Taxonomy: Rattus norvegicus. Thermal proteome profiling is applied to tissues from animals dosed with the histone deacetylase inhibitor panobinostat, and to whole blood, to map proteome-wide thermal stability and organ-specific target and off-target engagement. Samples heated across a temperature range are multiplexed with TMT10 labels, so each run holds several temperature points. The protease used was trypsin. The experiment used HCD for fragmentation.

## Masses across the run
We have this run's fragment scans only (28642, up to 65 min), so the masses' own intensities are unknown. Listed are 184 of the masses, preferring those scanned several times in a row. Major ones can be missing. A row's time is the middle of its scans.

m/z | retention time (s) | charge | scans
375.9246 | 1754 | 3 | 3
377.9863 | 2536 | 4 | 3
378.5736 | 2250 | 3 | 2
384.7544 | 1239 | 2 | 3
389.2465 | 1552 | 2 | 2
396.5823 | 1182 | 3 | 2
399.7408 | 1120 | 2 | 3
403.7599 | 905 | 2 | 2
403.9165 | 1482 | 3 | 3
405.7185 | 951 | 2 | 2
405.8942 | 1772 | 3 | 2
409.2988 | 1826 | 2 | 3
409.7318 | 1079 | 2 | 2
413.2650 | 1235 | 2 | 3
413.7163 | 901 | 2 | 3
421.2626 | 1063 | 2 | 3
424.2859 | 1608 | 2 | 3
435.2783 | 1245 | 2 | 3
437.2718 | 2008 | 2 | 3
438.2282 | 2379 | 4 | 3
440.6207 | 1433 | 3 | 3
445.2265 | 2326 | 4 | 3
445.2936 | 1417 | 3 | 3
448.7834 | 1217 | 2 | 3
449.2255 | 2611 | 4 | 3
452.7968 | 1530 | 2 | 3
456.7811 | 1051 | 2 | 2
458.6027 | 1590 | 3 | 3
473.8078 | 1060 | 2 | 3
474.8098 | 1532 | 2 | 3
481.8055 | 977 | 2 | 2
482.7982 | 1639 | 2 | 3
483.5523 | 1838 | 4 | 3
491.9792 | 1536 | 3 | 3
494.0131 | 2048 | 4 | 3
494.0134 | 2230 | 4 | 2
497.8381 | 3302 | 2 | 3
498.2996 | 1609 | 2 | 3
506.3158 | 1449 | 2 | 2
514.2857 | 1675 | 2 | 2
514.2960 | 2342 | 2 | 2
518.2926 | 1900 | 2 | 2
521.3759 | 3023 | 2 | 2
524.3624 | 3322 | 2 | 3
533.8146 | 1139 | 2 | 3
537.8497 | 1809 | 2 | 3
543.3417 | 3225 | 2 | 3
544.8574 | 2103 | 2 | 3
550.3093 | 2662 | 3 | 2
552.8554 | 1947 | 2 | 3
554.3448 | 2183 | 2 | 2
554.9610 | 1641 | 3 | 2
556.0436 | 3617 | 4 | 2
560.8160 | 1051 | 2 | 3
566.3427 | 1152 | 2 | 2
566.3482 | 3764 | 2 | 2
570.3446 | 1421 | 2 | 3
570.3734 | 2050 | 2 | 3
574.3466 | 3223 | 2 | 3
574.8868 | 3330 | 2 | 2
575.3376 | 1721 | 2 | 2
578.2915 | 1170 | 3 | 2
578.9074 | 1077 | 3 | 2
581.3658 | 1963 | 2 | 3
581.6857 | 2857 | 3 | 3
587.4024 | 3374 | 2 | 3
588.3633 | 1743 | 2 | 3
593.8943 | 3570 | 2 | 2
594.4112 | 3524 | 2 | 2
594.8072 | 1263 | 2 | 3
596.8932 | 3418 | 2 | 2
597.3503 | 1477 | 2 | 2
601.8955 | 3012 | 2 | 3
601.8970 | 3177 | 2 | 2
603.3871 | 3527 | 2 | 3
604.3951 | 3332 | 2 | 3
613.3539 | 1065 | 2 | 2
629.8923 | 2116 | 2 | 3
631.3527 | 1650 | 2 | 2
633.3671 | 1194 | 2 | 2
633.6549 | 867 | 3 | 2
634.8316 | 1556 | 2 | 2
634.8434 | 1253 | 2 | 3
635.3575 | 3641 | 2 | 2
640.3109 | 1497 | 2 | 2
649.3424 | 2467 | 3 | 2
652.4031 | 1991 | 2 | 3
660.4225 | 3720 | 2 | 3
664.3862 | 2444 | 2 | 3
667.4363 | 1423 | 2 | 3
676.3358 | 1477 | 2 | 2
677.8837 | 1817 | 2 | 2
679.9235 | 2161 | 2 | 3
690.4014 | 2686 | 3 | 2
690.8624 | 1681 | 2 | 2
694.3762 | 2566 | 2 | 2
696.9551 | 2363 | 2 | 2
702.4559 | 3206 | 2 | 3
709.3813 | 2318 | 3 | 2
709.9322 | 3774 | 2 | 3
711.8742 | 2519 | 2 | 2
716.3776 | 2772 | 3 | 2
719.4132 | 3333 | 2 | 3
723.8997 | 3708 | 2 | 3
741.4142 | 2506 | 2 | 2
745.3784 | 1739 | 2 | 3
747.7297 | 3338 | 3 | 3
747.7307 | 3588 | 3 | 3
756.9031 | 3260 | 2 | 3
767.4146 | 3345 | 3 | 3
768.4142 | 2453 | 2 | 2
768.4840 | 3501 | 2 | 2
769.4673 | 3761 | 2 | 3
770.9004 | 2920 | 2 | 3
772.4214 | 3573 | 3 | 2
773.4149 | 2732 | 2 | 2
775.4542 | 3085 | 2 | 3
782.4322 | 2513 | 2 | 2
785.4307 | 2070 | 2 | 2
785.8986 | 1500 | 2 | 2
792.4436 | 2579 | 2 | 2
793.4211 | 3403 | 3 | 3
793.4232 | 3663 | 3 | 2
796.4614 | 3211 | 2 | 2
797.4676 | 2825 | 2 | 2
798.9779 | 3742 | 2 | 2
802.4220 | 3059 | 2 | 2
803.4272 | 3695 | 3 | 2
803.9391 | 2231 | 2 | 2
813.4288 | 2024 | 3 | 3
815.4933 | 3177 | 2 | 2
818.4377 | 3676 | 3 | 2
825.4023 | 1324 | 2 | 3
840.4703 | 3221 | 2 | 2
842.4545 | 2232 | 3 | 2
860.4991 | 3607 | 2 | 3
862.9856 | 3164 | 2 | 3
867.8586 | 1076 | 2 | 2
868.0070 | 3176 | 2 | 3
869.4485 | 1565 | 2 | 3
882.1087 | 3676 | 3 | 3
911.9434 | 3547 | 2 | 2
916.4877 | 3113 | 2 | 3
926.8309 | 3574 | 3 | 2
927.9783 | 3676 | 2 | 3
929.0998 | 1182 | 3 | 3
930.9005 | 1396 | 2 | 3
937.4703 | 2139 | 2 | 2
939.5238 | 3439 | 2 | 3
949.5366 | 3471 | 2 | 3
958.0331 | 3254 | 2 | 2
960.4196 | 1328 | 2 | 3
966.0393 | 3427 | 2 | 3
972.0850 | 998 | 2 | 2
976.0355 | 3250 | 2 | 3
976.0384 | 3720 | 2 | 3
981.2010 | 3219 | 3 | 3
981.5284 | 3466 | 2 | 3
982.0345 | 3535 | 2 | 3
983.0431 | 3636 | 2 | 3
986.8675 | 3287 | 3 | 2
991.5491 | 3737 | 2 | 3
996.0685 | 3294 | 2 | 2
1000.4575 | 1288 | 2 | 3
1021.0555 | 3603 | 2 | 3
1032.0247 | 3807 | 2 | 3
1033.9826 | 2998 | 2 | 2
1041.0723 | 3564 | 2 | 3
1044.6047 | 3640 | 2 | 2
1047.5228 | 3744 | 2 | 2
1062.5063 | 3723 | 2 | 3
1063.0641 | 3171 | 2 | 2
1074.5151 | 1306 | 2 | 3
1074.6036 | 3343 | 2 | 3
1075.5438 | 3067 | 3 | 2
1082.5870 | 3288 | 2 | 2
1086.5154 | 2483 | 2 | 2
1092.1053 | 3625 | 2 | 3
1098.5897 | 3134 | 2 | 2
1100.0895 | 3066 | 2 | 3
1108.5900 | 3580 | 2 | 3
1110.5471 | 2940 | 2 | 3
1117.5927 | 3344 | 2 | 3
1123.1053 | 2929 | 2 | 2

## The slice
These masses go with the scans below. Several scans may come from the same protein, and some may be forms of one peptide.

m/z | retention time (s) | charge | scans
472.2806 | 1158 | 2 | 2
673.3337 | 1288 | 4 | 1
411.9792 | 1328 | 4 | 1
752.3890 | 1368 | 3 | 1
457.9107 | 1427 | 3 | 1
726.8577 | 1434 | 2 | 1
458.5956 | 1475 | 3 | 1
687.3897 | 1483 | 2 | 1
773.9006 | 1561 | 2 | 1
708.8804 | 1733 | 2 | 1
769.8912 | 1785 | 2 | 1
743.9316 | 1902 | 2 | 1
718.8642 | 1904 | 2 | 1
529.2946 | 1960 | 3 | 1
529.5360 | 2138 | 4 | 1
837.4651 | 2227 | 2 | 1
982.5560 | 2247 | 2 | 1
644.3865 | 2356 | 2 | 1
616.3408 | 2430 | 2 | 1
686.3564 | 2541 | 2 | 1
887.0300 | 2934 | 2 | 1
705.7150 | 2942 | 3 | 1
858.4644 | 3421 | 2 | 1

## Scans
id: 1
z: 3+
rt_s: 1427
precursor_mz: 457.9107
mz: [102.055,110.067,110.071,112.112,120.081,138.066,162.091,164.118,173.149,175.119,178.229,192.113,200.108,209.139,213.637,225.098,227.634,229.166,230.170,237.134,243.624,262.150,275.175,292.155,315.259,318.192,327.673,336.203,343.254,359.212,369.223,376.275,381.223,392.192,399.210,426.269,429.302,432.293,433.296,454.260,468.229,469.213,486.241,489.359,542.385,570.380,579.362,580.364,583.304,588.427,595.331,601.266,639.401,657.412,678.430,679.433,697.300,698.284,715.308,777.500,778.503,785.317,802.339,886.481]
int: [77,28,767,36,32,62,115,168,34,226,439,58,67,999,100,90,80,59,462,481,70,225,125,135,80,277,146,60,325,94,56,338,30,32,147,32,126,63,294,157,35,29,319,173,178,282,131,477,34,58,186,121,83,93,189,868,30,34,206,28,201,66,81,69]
Assignment: (tmt)-LNLSNDSHSR
Estimated confidence: 0.99
From: Similar to 9230105E10Rik protein (Trim5, F7FKX1)
Peak identities: immonium H at 110.07; y1+ at 175.12; y3++ at 200.11; intact tag at 230.17; y4++ at 243.62; y2+ at 262.15; a1+ at 315.26; b1+ at 343.25; y3+ at 399.21; a2+ at 429.30; y4-H2O+ at 468.23; y4-NH3+ at 469.21; y4+ at 486.24; a3+ at 542.39; b3+ at 570.38; y5+ at 601.27; b4-H2O+ at 639.40; b4+ at 657.41; y6-H2O+ at 697.30; y6-NH3+ at 698.28; y6+ at 715.31; y7-NH3+ at 785.32; y7+ at 802.34; b6+ at 886.48

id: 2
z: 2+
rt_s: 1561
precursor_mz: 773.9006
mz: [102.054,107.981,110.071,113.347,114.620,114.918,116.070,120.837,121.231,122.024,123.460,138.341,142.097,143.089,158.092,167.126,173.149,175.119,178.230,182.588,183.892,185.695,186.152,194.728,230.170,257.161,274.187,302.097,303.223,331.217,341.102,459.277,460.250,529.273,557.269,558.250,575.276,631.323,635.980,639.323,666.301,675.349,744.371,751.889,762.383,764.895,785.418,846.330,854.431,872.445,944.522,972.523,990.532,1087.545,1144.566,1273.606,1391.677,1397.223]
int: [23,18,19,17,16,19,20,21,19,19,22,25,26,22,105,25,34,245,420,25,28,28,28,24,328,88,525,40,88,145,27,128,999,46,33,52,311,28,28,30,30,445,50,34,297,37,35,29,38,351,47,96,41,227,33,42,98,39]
Assignment: (tmt)-TQTDSPLN(deam)GEVR
Estimated confidence: 0.99
From: Vascular cell adhesion protein 1 (Vcam1, P29534)
Peak identities: immonium E at 102.05; y1-NH3+ at 158.09; y1+ at 175.12; intact tag at 230.17; y2-NH3+ at 257.16; y2+ at 274.19; internal N(deam)GE at 302.10; a1+ at 303.22; b1+ at 331.22; b2+ at 459.28; y4+ at 460.25; y5-H2O+ at 557.27; y5-NH3+ at 558.25; y5+ at 575.28; b4+ at 675.35; b5-H2O+ at 744.37; b5+ at 762.38; precursor-H2O++ at 764.90; y7+ at 785.42; y8-H2O+ at 854.43; y8+ at 872.45; a7+ at 944.52; b7+ at 972.52; b8+ at 1087.55; b9+ at 1144.57; b10+ at 1273.61

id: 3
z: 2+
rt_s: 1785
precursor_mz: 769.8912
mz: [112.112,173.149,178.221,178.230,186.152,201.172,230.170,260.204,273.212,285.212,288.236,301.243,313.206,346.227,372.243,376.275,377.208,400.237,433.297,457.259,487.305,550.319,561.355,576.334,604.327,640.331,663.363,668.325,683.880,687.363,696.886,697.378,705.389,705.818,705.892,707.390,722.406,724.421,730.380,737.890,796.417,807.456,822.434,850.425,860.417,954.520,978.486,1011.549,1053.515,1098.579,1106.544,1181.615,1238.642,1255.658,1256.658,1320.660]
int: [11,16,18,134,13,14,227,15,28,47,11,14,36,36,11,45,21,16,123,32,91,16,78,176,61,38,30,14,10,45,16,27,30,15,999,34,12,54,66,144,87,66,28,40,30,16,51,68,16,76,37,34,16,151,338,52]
Assignment: (tmt)-M(ox)SGFM(ox)YQGK(tmt)
Estimated confidence: 0.90
From: Rho guanine nucleotide exchange factor 6 (Arhgef6, Q5XXR3)
Peak identities: intact tag at 230.17; y1+ at 376.28; b1+ at 377.21; b2-CH4SO+ at 400.24; y2+ at 433.30; b3-CH4SO+ at 457.26; y3+ at 561.36; b4-CH4SO+ at 604.33; a4+ at 640.33; b4+ at 668.33; y4-NH3+ at 707.39; y4+ at 724.42; precursor-CH4SO++ at 737.89; y5-CH4SO+ at 807.46; y6-CH4SO+ at 954.52; y7-CH4SO+ at 1011.55; y8-CH4SO+ at 1098.58

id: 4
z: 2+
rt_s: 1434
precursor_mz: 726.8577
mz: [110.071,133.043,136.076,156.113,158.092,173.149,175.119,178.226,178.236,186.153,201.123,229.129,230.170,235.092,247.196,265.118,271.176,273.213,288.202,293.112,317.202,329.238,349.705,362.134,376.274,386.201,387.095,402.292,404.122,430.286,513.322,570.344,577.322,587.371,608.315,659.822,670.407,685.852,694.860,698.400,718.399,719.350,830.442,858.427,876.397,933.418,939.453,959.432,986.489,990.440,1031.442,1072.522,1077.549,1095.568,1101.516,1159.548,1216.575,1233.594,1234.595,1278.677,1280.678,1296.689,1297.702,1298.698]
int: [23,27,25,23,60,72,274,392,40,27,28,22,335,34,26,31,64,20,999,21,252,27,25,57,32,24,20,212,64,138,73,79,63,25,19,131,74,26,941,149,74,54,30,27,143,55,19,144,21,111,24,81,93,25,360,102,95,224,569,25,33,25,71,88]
Assignment: (tmt)-SLM(ox)GQC(cam)QDLR
Estimated confidence: 0.98
From: Rho guanine nucleotide exchange factor 6 (Arhgef6, Q5XXR3)
Peak identities: immonium C(cam) at 133.04; y1-NH3+ at 158.09; y1+ at 175.12; intact tag at 230.17; y2-NH3+ at 271.18; y2+ at 288.20; b1+ at 317.20; y3-NH3+ at 386.20; a2+ at 402.29; internal C(cam)QD at 404.12; b2+ at 430.29; b3-CH4SO+ at 513.32; b4-CH4SO+ at 570.34; b3+ at 577.32; precursor-CH4SO++ at 694.86; b5-CH4SO+ at 698.40; y7+ at 876.40; y8-CH4SO+ at 959.43; b7-CH4SO+ at 986.49; y9-CH4SO+ at 1072.52; b8-CH4SO+ at 1101.52

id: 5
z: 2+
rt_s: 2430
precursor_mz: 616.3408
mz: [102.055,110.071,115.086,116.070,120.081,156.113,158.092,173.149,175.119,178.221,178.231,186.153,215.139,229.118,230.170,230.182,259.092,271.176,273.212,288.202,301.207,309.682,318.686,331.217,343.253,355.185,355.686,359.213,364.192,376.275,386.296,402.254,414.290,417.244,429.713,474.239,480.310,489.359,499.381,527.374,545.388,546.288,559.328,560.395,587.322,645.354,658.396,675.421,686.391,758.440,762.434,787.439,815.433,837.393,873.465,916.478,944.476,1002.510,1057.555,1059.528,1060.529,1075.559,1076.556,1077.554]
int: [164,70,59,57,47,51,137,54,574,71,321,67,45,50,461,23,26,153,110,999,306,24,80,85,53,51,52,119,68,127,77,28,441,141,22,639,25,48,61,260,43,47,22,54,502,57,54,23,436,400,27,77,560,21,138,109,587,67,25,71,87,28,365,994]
Assignment: (tmt)-EDLVEEIR
Estimated confidence: 0.99
From: Histidine--tRNA ligase, cytoplasmic (Hars1, Q4QQV4)
Peak identities: immonium E at 102.06; y1-NH3+ at 158.09; y1+ at 175.12; internal DL at 229.12; intact tag at 230.17; internal EE at 259.09; y2-NH3+ at 271.18; y2+ at 288.20; a1+ at 331.22; b1+ at 359.21; y3+ at 417.24; b2+ at 474.24; y4+ at 546.29; a3+ at 559.33; b3+ at 587.32; y5+ at 645.35; a4+ at 658.40; b4+ at 686.39; y6+ at 758.44; a5+ at 787.44; b5+ at 815.43; y7+ at 873.47; a6+ at 916.48; b6+ at 944.48; b7+ at 1057.56

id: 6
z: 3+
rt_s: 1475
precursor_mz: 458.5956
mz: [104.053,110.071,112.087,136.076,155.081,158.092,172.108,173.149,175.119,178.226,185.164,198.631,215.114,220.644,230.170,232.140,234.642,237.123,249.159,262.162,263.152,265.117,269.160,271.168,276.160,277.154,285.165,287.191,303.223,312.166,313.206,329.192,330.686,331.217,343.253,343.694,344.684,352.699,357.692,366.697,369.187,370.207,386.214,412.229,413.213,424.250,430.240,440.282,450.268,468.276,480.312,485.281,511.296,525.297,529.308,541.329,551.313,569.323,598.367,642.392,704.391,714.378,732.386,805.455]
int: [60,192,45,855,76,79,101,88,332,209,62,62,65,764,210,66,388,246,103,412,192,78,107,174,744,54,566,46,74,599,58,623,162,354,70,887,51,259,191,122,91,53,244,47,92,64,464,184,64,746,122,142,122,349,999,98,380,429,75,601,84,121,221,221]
Assignment: (tmt)-THTYIVTPGR
Estimated confidence: 0.99
From: Mex-3 RNA binding family member D (Mex3d, F1M5V7)
Peak identities: immonium H at 110.07; immonium R-NH3 at 112.09; immonium Y at 136.08; internal PG at 155.08; y1-NH3+ at 158.09; y1+ at 175.12; y2-NH3+ at 215.11; intact tag at 230.17; y2+ at 232.14; b2++ at 234.64; internal TY-CO at 237.12; internal YI-CO at 249.16; internal TY at 265.12; b3-H2O++ at 276.16; internal YI at 277.15; b3++ at 285.17; a1+ at 303.22; y3-NH3+ at 312.17; y3+ at 329.19; b1+ at 331.22; b4-H2O++ at 357.69; b4++ at 366.70; y4-H2O+ at 412.23; y4-NH3+ at 413.21; y4+ at 430.24; a2+ at 440.28; b2-H2O+ at 450.27; b2+ at 468.28; y5-H2O+ at 511.30; y5+ at 529.31; a3+ at 541.33; b3-H2O+ at 551.31; b3+ at 569.32; y6+ at 642.39; a4+ at 704.39; b4-H2O+ at 714.38; b4+ at 732.39; y7+ at 805.46

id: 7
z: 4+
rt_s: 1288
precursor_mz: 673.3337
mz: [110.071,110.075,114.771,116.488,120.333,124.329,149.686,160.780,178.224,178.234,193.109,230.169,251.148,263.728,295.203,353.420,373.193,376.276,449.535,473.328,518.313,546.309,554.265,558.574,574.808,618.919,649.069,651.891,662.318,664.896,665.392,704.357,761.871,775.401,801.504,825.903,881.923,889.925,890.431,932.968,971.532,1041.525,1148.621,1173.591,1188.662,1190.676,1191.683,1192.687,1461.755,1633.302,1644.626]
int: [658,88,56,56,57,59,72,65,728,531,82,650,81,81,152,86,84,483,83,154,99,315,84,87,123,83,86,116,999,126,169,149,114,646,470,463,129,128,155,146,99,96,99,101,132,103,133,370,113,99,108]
Assignment: (tmt)-ETSDLHQQDC(cam)VAETEEGRK(tmt)
Estimated confidence: 0.99
From: TBC1 domain family member 14 (Tbc1d14, Q5CD77)
Peak identities: immonium H at 110.07; intact tag at 230.17; y3++ at 295.20; y1+ at 376.28; y8++ at 574.81; b4+ at 662.32; y10++ at 704.36; y11++ at 761.87; b5+ at 775.40; y12++ at 825.90; y13++ at 889.93; y13++ isotope at 890.43

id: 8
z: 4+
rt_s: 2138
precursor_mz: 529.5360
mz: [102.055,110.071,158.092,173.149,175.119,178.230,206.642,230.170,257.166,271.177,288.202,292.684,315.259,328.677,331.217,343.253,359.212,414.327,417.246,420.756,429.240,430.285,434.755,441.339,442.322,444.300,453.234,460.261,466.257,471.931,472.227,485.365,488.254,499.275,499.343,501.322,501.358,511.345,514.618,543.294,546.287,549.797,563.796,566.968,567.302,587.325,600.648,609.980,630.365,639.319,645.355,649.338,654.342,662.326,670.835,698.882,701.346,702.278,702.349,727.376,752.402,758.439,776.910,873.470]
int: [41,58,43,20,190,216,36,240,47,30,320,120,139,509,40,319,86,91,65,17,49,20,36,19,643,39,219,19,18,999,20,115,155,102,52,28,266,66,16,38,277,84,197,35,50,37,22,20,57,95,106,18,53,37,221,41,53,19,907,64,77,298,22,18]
Relative to scan 5, this peptide measures about 883.45 Da heavier. Shared peaks include that scan's b1+, y1+, y2+, y3+, y4+, y5+, y6+ and y7+.
Assignment: (tmt)-EEVDVRREDLVEEIR
Estimated confidence: 0.99
From: Histidine--tRNA ligase, cytoplasmic (Hars1, Q4QQV4)
Peak identities: immonium E at 102.06; y1-NH3+ at 158.09; y1+ at 175.12; intact tag at 230.17; y2-NH3+ at 271.18; y2+ at 288.20; a1+ at 331.22; b1+ at 359.21; y3+ at 417.25; b9+++ at 453.23; a2+ at 460.26; y11+++ at 471.93; b2+ at 488.25; y13+++ at 543.29; y4+ at 546.29; b12+++ at 566.97; b12+++ isotope at 567.30; b3+ at 587.33; b13+++ at 609.98; y5+ at 645.36; b9-NH3++ at 670.84; y11-NH3++ at 698.88; b4+ at 702.35; b10-NH3++ at 727.38; y6+ at 758.44; b11-NH3++ at 776.91; y7+ at 873.47

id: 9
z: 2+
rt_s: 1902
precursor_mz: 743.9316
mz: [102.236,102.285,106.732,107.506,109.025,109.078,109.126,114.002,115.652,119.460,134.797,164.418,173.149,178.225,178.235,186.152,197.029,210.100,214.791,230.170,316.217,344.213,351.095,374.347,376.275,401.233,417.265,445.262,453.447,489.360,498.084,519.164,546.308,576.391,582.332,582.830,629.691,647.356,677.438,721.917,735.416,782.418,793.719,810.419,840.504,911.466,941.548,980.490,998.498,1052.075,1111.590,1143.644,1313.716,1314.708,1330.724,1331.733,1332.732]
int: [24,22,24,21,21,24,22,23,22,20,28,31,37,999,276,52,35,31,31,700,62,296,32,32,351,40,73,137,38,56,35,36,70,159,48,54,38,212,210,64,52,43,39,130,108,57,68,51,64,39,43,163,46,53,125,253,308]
Assignment: (tmt)-NTTTYTSLK(tmt)
Estimated confidence: 0.99
From: Calcium-independent phospholipase A2-gamma (Pnpla8, D3ZRC4)
Peak identities: intact tag at 230.17; a1+ at 316.22; b1+ at 344.21; y1+ at 376.28; a2+ at 417.27; b2+ at 445.26; y2+ at 489.36; b3+ at 546.31; y3+ at 576.39; b4+ at 647.36; y4+ at 677.44; precursor-NH3++ at 735.42; b5+ at 810.42; y5+ at 840.50; b6+ at 911.47; y6+ at 941.55; b7-H2O+ at 980.49; b7+ at 998.50; b8+ at 1111.59; y8+ at 1143.64

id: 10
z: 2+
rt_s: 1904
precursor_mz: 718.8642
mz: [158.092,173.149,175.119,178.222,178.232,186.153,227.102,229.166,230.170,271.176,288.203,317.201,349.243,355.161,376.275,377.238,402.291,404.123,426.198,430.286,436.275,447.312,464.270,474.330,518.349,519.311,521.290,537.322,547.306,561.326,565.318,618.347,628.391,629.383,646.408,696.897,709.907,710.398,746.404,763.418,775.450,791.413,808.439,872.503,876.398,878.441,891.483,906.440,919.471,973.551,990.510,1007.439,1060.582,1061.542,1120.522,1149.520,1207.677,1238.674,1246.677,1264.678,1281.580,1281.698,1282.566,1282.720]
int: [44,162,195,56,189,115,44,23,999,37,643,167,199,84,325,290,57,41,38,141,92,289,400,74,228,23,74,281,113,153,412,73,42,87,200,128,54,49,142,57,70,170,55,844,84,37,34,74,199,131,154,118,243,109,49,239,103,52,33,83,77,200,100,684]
Against scan 4, the neutral mass is about 15.99 Da lighter. The peaks in common include scan 4's b1+, b2+, y1+, y2+ and y7+. Shifted by that mass: that scan's b3+ to 561.33.
Assignment: (tmt)-SLMGQC(cam)QDLR
Estimated confidence: 0.99
From: Rho guanine nucleotide exchange factor 6 (Arhgef6, Q5XXR3)
Peak identities: y1-NH3+ at 158.09; y1+ at 175.12; intact tag at 230.17; y2-NH3+ at 271.18; y2+ at 288.20; b1+ at 317.20; a2+ at 402.29; internal C(cam)QD at 404.12; b2+ at 430.29; b3+ at 561.33; b4+ at 618.35; b5+ at 746.40; y7+ at 876.40; a6+ at 878.44; b6+ at 906.44; y8+ at 1007.44; y9+ at 1120.52; b8+ at 1149.52
Likely interfering peptide: (tmt)-FSTPEQAAK(tmt), 2+, precursor 718.91. Ions: y1+ at 376.28; y2+ at 447.31; b2+ at 464.27; y3+ at 518.35; b3+ at 565.32; y4+ at 646.41; y5+ at 775.45; b5+ at 791.41; y6+ at 872.50; b6+ at 919.47; y7+ at 973.55; b7+ at 990.51; y8+ at 1060.58; b8+ at 1061.54

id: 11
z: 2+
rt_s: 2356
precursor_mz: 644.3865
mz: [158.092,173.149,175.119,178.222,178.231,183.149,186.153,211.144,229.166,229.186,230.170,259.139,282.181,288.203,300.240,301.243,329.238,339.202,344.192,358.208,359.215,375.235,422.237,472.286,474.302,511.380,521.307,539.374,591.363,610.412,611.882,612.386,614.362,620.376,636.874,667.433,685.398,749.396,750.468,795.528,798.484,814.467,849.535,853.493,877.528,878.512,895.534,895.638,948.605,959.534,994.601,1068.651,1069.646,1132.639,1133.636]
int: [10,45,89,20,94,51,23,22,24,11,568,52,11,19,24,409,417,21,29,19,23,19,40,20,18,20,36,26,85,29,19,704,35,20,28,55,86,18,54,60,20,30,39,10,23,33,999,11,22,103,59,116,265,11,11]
Assignment: (tmt)-VPIAGM(ox)VVTR
Estimated confidence: 0.99
From: Rho guanine nucleotide exchange factor 6 (Arhgef6, Q5XXR3)
Peak identities: y1-NH3+ at 158.09; y1+ at 175.12; internal PI-CO at 183.15; internal PI at 211.14; intact tag at 230.17; y2-NH3+ at 259.14; internal PIA at 282.18; a1+ at 301.24; b1+ at 329.24; internal PIAG at 339.20; y3-NH3+ at 358.21; y3+ at 375.24; y4+ at 474.30; a3+ at 511.38; b3+ at 539.37; b4+ at 610.41; precursor-CH4SO++ at 612.39; y6-CH4SO+ at 614.36; b5+ at 667.43; y7-CH4SO+ at 685.40; y7+ at 749.40; b6-CH4SO+ at 750.47; y8-CH4SO+ at 798.48; b6+ at 814.47; b7-CH4SO+ at 849.54; b7-H2O+ at 895.53; b8-CH4SO+ at 948.61; y9+ at 959.53; b8-H2O+ at 994.60

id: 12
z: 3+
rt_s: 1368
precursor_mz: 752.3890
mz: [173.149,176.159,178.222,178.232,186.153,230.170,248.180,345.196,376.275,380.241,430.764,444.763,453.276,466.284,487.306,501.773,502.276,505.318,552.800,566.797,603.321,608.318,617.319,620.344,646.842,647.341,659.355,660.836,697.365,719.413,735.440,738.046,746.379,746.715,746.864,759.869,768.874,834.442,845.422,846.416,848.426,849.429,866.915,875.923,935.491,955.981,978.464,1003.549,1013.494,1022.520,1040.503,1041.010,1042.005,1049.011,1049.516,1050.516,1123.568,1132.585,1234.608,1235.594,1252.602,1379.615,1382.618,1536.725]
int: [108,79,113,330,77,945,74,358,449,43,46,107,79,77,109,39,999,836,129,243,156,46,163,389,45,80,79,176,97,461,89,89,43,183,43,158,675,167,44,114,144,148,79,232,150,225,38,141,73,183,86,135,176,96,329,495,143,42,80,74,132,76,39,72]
Assignment: (tmt)-DGK(tmt)EDETSTDVDEK(tmt)
Estimated confidence: 0.99
From: Monocarboxylate transporter 1 (Slc16a1, P53987)
Peak identities: intact tag at 230.17; b1+ at 345.20; y1+ at 376.28; b3++ at 380.24; b4++ at 444.76; y2-H2O+ at 487.31; b5++ at 502.28; y2+ at 505.32; b6++ at 566.80; y3-NH3+ at 603.32; b7-H2O++ at 608.32; b7++ at 617.32; y3+ at 620.34; internal GK(tmt)ED at 659.36; b8++ at 660.84; y4+ at 719.41; precursor-H2O+++ at 746.38; precursor-NH3+++ at 746.72; b10-H2O++ at 759.87; b10++ at 768.87; y5+ at 834.44; b12-H2O++ at 866.92; b12++ at 875.92; y6+ at 935.49; y13++ at 955.98; b5+ at 1003.55; y7+ at 1022.52; y8+ at 1123.57; b6+ at 1132.59; y9-H2O+ at 1234.61; y9+ at 1252.60

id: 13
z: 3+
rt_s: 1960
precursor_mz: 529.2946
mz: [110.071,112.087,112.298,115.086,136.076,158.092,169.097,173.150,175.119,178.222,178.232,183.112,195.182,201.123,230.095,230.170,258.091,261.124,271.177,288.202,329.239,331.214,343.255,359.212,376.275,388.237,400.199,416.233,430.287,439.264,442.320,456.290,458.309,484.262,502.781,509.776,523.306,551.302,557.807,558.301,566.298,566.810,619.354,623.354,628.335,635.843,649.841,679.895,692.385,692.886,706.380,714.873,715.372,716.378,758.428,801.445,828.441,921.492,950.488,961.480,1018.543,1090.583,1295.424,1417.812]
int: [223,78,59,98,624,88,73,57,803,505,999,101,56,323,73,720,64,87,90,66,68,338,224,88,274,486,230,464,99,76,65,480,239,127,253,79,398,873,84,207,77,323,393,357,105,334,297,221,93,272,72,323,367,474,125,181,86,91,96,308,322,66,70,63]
Assignment: (tmt)-TGYPYRYPALR
Estimated confidence: 0.99
From: Alpha-adducin (Add1, Q63028)
Peak identities: immonium R-NH3 at 112.09; immonium Y at 136.08; y1-NH3+ at 158.09; y1+ at 175.12; intact tag at 230.17; y2-NH3+ at 271.18; y2+ at 288.20; b1+ at 331.21; b2+ at 388.24; y4-NH3+ at 439.26; y4+ at 456.29; b6++ at 484.26; y8-NH3++ at 509.78; a3+ at 523.31; b3+ at 551.30; y5+ at 619.35; y10++ at 628.34; b9++ at 649.84; b10++ at 706.38; y6-NH3+ at 758.43; y7-NH3+ at 921.49; b6-NH3+ at 950.49; y8-NH3+ at 1018.54

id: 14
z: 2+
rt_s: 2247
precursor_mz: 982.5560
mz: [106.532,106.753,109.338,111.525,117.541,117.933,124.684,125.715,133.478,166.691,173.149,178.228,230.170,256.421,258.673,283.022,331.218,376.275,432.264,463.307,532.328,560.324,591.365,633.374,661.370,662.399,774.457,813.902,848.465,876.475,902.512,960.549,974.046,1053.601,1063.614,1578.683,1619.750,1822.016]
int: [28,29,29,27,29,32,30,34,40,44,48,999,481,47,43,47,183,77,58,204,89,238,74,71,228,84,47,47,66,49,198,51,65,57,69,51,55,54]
Assignment: (tmt)-TTQTLQTLGEAQSK(tmt)
Estimated confidence: 0.99
From: Myb-binding protein 1A (Mybbp1a, O35821)
Peak identities: intact tag at 230.17; b1+ at 331.22; y1+ at 376.28; b2+ at 432.26; y2+ at 463.31; a3+ at 532.33; b3+ at 560.32; y3+ at 591.37; a4+ at 633.37; b4+ at 661.37; y4+ at 662.40; b5+ at 774.46; y6+ at 848.47; b6+ at 902.51; precursor-NH3++ at 974.05

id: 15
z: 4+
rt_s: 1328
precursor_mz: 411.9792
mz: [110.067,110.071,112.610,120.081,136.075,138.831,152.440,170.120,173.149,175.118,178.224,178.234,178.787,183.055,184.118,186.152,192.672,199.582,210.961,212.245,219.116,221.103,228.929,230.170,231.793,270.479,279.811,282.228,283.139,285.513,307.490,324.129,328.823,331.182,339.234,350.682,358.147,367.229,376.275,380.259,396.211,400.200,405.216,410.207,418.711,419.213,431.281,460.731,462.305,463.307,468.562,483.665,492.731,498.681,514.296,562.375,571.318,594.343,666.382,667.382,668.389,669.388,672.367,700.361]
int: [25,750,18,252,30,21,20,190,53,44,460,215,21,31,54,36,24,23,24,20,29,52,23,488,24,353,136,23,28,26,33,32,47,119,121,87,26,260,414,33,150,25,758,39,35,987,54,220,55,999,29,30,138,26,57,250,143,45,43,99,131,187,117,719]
Assignment: (tmt)-HFGEHM(ox)VVSK(tmt)
Estimated confidence: 0.99
From: Myb-binding protein 1A (Mybbp1a, O35821)
Peak identities: immonium H at 110.07; immonium F at 120.08; b1++ at 184.12; intact tag at 230.17; b5+++ at 279.81; internal GEH at 324.13; b6+++ at 328.82; a1+ at 339.23; b4++ at 350.68; b1+ at 367.23; y1+ at 376.28; b5-H2O++ at 410.21; b5++ at 419.21; y2+ at 463.31; b6++ at 492.73; b2+ at 514.30; y3+ at 562.38; b3+ at 571.32; a4+ at 672.37; b4+ at 700.36

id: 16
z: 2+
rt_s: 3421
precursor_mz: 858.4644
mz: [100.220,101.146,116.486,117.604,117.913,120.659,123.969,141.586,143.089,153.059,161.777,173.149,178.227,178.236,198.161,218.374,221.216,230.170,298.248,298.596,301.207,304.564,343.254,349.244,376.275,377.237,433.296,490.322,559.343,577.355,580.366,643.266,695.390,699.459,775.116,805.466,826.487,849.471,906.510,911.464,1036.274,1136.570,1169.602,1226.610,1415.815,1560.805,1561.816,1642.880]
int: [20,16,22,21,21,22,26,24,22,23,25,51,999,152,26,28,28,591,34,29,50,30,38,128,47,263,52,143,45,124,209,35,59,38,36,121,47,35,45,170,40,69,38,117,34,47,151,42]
Assignment: (tmt)-FISLDTDDFGK(tmt)
Estimated confidence: 0.99
From: Tetratricopeptide repeat domain 7A (Ttc7a, A0A0G2JX01)
Peak identities: intact tag at 230.17; a1+ at 349.24; y1+ at 376.28; b1+ at 377.24; y2+ at 433.30; b2+ at 490.32; b3-H2O+ at 559.34; b3+ at 577.36; y3+ at 580.37; y4+ at 695.39; b5+ at 805.47; precursor-H2O++ at 849.47; b6+ at 906.51; y6+ at 911.46; b8+ at 1136.57; y9+ at 1226.61

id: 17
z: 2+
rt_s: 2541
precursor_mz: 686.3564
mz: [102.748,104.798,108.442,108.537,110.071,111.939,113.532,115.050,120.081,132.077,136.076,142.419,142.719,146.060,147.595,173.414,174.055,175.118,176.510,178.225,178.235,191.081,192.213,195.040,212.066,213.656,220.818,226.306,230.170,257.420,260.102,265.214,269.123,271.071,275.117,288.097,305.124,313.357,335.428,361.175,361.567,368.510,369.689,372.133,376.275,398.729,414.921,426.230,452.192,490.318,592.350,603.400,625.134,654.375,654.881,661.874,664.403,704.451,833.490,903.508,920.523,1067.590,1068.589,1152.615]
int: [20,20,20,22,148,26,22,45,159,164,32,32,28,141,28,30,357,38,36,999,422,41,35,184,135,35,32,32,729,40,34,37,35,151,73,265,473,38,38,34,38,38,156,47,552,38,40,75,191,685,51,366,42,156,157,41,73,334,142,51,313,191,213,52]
Assignment: unidentified

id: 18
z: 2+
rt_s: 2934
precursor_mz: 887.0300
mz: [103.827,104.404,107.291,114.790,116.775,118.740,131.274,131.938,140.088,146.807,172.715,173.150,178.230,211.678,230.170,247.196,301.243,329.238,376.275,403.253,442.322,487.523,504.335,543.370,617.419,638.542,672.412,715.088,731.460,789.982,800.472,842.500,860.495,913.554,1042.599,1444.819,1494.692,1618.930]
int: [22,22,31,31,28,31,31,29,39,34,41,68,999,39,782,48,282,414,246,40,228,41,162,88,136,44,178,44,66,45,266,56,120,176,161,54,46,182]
Assignment: (tmt)-VLTEQIENLQK(tmt)
Estimated confidence: 0.99
From: Unconventional myosin-IXa (Myo9a, Q9Z1N3)
Peak identities: intact tag at 230.17; a1+ at 301.24; b1+ at 329.24; y1+ at 376.28; b2+ at 442.32; y2+ at 504.34; b3+ at 543.37; y3+ at 617.42; b4+ at 672.41; y4+ at 731.46; b5+ at 800.47; y5-H2O+ at 842.50; y5+ at 860.50; b6+ at 913.55; b7+ at 1042.60; y10+ at 1444.82

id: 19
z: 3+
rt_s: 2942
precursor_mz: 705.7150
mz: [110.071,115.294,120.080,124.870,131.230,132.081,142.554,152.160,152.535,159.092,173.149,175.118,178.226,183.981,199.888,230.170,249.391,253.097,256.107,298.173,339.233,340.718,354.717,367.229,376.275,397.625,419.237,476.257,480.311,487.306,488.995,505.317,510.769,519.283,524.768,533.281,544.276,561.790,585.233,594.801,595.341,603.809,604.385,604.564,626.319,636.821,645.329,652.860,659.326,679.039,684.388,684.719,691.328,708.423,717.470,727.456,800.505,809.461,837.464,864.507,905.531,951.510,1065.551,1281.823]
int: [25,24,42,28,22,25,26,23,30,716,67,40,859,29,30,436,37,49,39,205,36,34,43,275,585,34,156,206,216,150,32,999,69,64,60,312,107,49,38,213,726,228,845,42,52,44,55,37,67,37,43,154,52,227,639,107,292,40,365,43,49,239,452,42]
Assignment: (tmt)-HLDLENNWM(ox)LVEK(tmt)
Estimated confidence: 0.99
From: Adenosine kinase (Adk, Q64640)
Peak identities: immonium H at 110.07; immonium W at 159.09; intact tag at 230.17; b3++ at 298.17; a1+ at 339.23; b4++ at 354.72; b1+ at 367.23; y1+ at 376.28; b5++ at 419.24; b6++ at 476.26; b2+ at 480.31; y2-H2O+ at 487.31; y2+ at 505.32; b7-NH3++ at 524.77; b7++ at 533.28; b3+ at 595.34; y3+ at 604.39; b8++ at 626.32; b9-NH3++ at 691.33; b4+ at 708.42; y4+ at 717.47; y5-CH4SO+ at 800.51; b5+ at 837.46; y5+ at 864.51; b6+ at 951.51; b7+ at 1065.55

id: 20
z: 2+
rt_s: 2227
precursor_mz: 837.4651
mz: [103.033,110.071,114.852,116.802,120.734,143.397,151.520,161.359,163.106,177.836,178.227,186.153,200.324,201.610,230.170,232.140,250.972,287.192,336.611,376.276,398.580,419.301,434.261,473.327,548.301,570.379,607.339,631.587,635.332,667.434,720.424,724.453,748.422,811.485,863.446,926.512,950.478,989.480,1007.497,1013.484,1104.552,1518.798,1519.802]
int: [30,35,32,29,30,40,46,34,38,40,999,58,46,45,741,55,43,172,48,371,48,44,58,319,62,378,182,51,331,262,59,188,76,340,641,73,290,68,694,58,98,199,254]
Assignment: (tmt)-GFGGSIDSGPPPK(tmt)
Estimated confidence: 0.99
From: ADAM metallopeptidase domain 21 (Adam21, A0A0G2K0E8)
Peak identities: intact tag at 230.17; b1+ at 287.19; y1+ at 376.28; b2+ at 434.26; y2+ at 473.33; b4+ at 548.30; y3+ at 570.38; a5+ at 607.34; b5+ at 635.33; y4+ at 667.43; a6+ at 720.42; y5+ at 724.45; b6+ at 748.42; y6+ at 811.49; b7+ at 863.45; y7+ at 926.51; b8+ at 950.48; b9-H2O+ at 989.48; b9+ at 1007.50; b10+ at 1104.55

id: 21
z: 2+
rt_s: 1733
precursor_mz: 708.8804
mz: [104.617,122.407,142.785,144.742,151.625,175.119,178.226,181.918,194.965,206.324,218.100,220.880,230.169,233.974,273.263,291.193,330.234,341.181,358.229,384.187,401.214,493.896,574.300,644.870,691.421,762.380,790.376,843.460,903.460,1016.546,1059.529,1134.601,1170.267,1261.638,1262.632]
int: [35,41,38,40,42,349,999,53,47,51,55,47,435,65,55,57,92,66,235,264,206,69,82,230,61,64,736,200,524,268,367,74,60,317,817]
Assignment: (tmt)-QSESEIIPER
Estimated confidence: 0.99
From: TBC1 domain family member 14 (Tbc1d14, Q5CD77)
Peak identities: y1+ at 175.12; intact tag at 230.17; a1+ at 330.23; b1+ at 358.23; y3-NH3+ at 384.19; y3+ at 401.21; b3+ at 574.30; a5+ at 762.38; b5+ at 790.38; y7+ at 843.46; b6+ at 903.46; b7+ at 1016.55; y9+ at 1059.53

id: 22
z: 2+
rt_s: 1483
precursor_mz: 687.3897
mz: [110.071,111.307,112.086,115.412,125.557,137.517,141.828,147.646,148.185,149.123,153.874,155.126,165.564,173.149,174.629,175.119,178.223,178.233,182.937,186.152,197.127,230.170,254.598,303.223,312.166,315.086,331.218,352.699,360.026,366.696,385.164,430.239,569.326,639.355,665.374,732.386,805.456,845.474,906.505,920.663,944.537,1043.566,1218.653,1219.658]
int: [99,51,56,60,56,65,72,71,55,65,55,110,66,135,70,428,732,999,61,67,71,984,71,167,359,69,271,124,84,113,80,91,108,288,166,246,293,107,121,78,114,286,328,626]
The same neutral mass as scan 6, at another charge and at about the same time. Shared peaks include scan 6's b1+, b3+, b4+, y1+, y4+ and y7+.
Assignment: (tmt)-THTYIVTPGR
Estimated confidence: 0.99
From: Mex-3 RNA binding family member D (Mex3d, F1M5V7)
Peak identities: immonium H at 110.07; immonium R-NH3 at 112.09; y1+ at 175.12; intact tag at 230.17; a1+ at 303.22; y3-NH3+ at 312.17; b1+ at 331.22; y4+ at 430.24; b3+ at 569.33; b4+ at 732.39; y7+ at 805.46; b5+ at 845.47; y8+ at 906.51; b6+ at 944.54; y9+ at 1043.57

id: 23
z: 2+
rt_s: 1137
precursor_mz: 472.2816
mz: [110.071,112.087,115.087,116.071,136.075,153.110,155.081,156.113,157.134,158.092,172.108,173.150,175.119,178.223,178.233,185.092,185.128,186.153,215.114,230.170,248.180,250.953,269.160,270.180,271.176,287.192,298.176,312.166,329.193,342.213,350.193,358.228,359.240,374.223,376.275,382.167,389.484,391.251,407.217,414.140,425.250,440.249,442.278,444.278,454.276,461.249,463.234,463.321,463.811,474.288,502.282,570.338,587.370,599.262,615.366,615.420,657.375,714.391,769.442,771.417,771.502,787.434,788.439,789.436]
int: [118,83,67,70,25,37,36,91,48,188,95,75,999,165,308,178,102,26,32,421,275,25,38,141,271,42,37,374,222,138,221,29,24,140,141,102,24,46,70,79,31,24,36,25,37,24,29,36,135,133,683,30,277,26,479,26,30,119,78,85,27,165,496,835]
Assignment: (tmt)-GSQLPGR
Estimated confidence: 0.70
From: RNA polymerase II-associated protein 1 (Rpap1, Q3T1I9), if the peptide is right
Peak identities: immonium R-NH3 at 112.09; y1-NH3+ at 158.09; y1+ at 175.12; y2-NH3+ at 215.11; intact tag at 230.17; b1+ at 287.19; y3-NH3+ at 312.17; y3+ at 329.19; b2+ at 374.22; y4-NH3+ at 425.25; y4+ at 442.28; a3+ at 474.29; b3+ at 502.28; y5+ at 570.34; a4+ at 587.37; b4+ at 615.37; b6+ at 769.44

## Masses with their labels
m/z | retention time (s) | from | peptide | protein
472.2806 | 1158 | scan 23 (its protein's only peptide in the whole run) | (tmt)-GSQLPGR (uncertain) | Rpap1, if the peptide is right (rests on one peptide)
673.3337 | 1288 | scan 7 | (tmt)-ETSDLHQQDC(cam)VAETEEGRK(tmt) | Tbc1d14
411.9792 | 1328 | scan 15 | (tmt)-HFGEHM(ox)VVSK(tmt) | Mybbp1a
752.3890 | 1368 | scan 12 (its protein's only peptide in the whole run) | (tmt)-DGK(tmt)EDETSTDVDEK(tmt) | Slc16a1 (rests on one peptide)
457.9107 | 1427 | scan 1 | (tmt)-LNLSNDSHSR | Trim5
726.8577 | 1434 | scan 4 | (tmt)-SLM(ox)GQC(cam)QDLR | Arhgef6
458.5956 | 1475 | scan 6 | (tmt)-THTYIVTPGR | Mex3d
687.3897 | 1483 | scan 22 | (tmt)-THTYIVTPGR | Mex3d
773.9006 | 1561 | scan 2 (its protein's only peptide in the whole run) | (tmt)-TQTDSPLN(deam)GEVR | Vcam1 (rests on one peptide)
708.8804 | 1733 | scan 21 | (tmt)-QSESEIIPER | Tbc1d14
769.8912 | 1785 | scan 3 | (tmt)-M(ox)SGFM(ox)YQGK(tmt) | Arhgef6
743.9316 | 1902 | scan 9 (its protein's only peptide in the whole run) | (tmt)-NTTTYTSLK(tmt) | Pnpla8 (rests on one peptide)
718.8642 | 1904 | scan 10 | (tmt)-SLMGQC(cam)QDLR | Arhgef6
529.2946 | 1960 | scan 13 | (tmt)-TGYPYRYPALR | Add1
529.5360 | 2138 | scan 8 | (tmt)-EEVDVRREDLVEEIR | Hars1
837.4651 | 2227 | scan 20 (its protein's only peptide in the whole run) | (tmt)-GFGGSIDSGPPPK(tmt) | Adam21 (rests on one peptide)
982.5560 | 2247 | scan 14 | (tmt)-TTQTLQTLGEAQSK(tmt) | Mybbp1a
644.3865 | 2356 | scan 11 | (tmt)-VPIAGM(ox)VVTR | Arhgef6
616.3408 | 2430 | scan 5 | (tmt)-EDLVEEIR | Hars1
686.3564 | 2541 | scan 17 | no label | -
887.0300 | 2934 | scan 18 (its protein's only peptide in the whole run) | (tmt)-VLTEQIENLQK(tmt) | Myo9a (rests on one peptide)
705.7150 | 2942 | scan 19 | (tmt)-HLDLENNWM(ox)LVEK(tmt) | Adk
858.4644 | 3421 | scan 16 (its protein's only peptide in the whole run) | (tmt)-FISLDTDDFGK(tmt) | Ttc7a (rests on one peptide)

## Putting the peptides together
- Scans 3, 4, 10 and 11: 3 peptides of Rho guanine nucleotide exchange factor 6 (Arhgef6, Q5XXR3). These scans cover residues 413-422 and 487-505 of its 772 residues.
- Scans 5 and 8: 2 peptides of Histidine--tRNA ligase, cytoplasmic (Hars1, Q4QQV4). These scans cover residues 485-499 of its 508 residues.
- Scans 7 and 21: 2 peptides of TBC1 domain family member 14 (Tbc1d14, Q5CD77). These scans cover residues 91-100 and 211-229 of its 694 residues.
- Scans 14 and 15: 2 peptides of Myb-binding protein 1A (Mybbp1a, O35821). These scans cover residues 330-339 and 1062-1075 of its 1344 residues.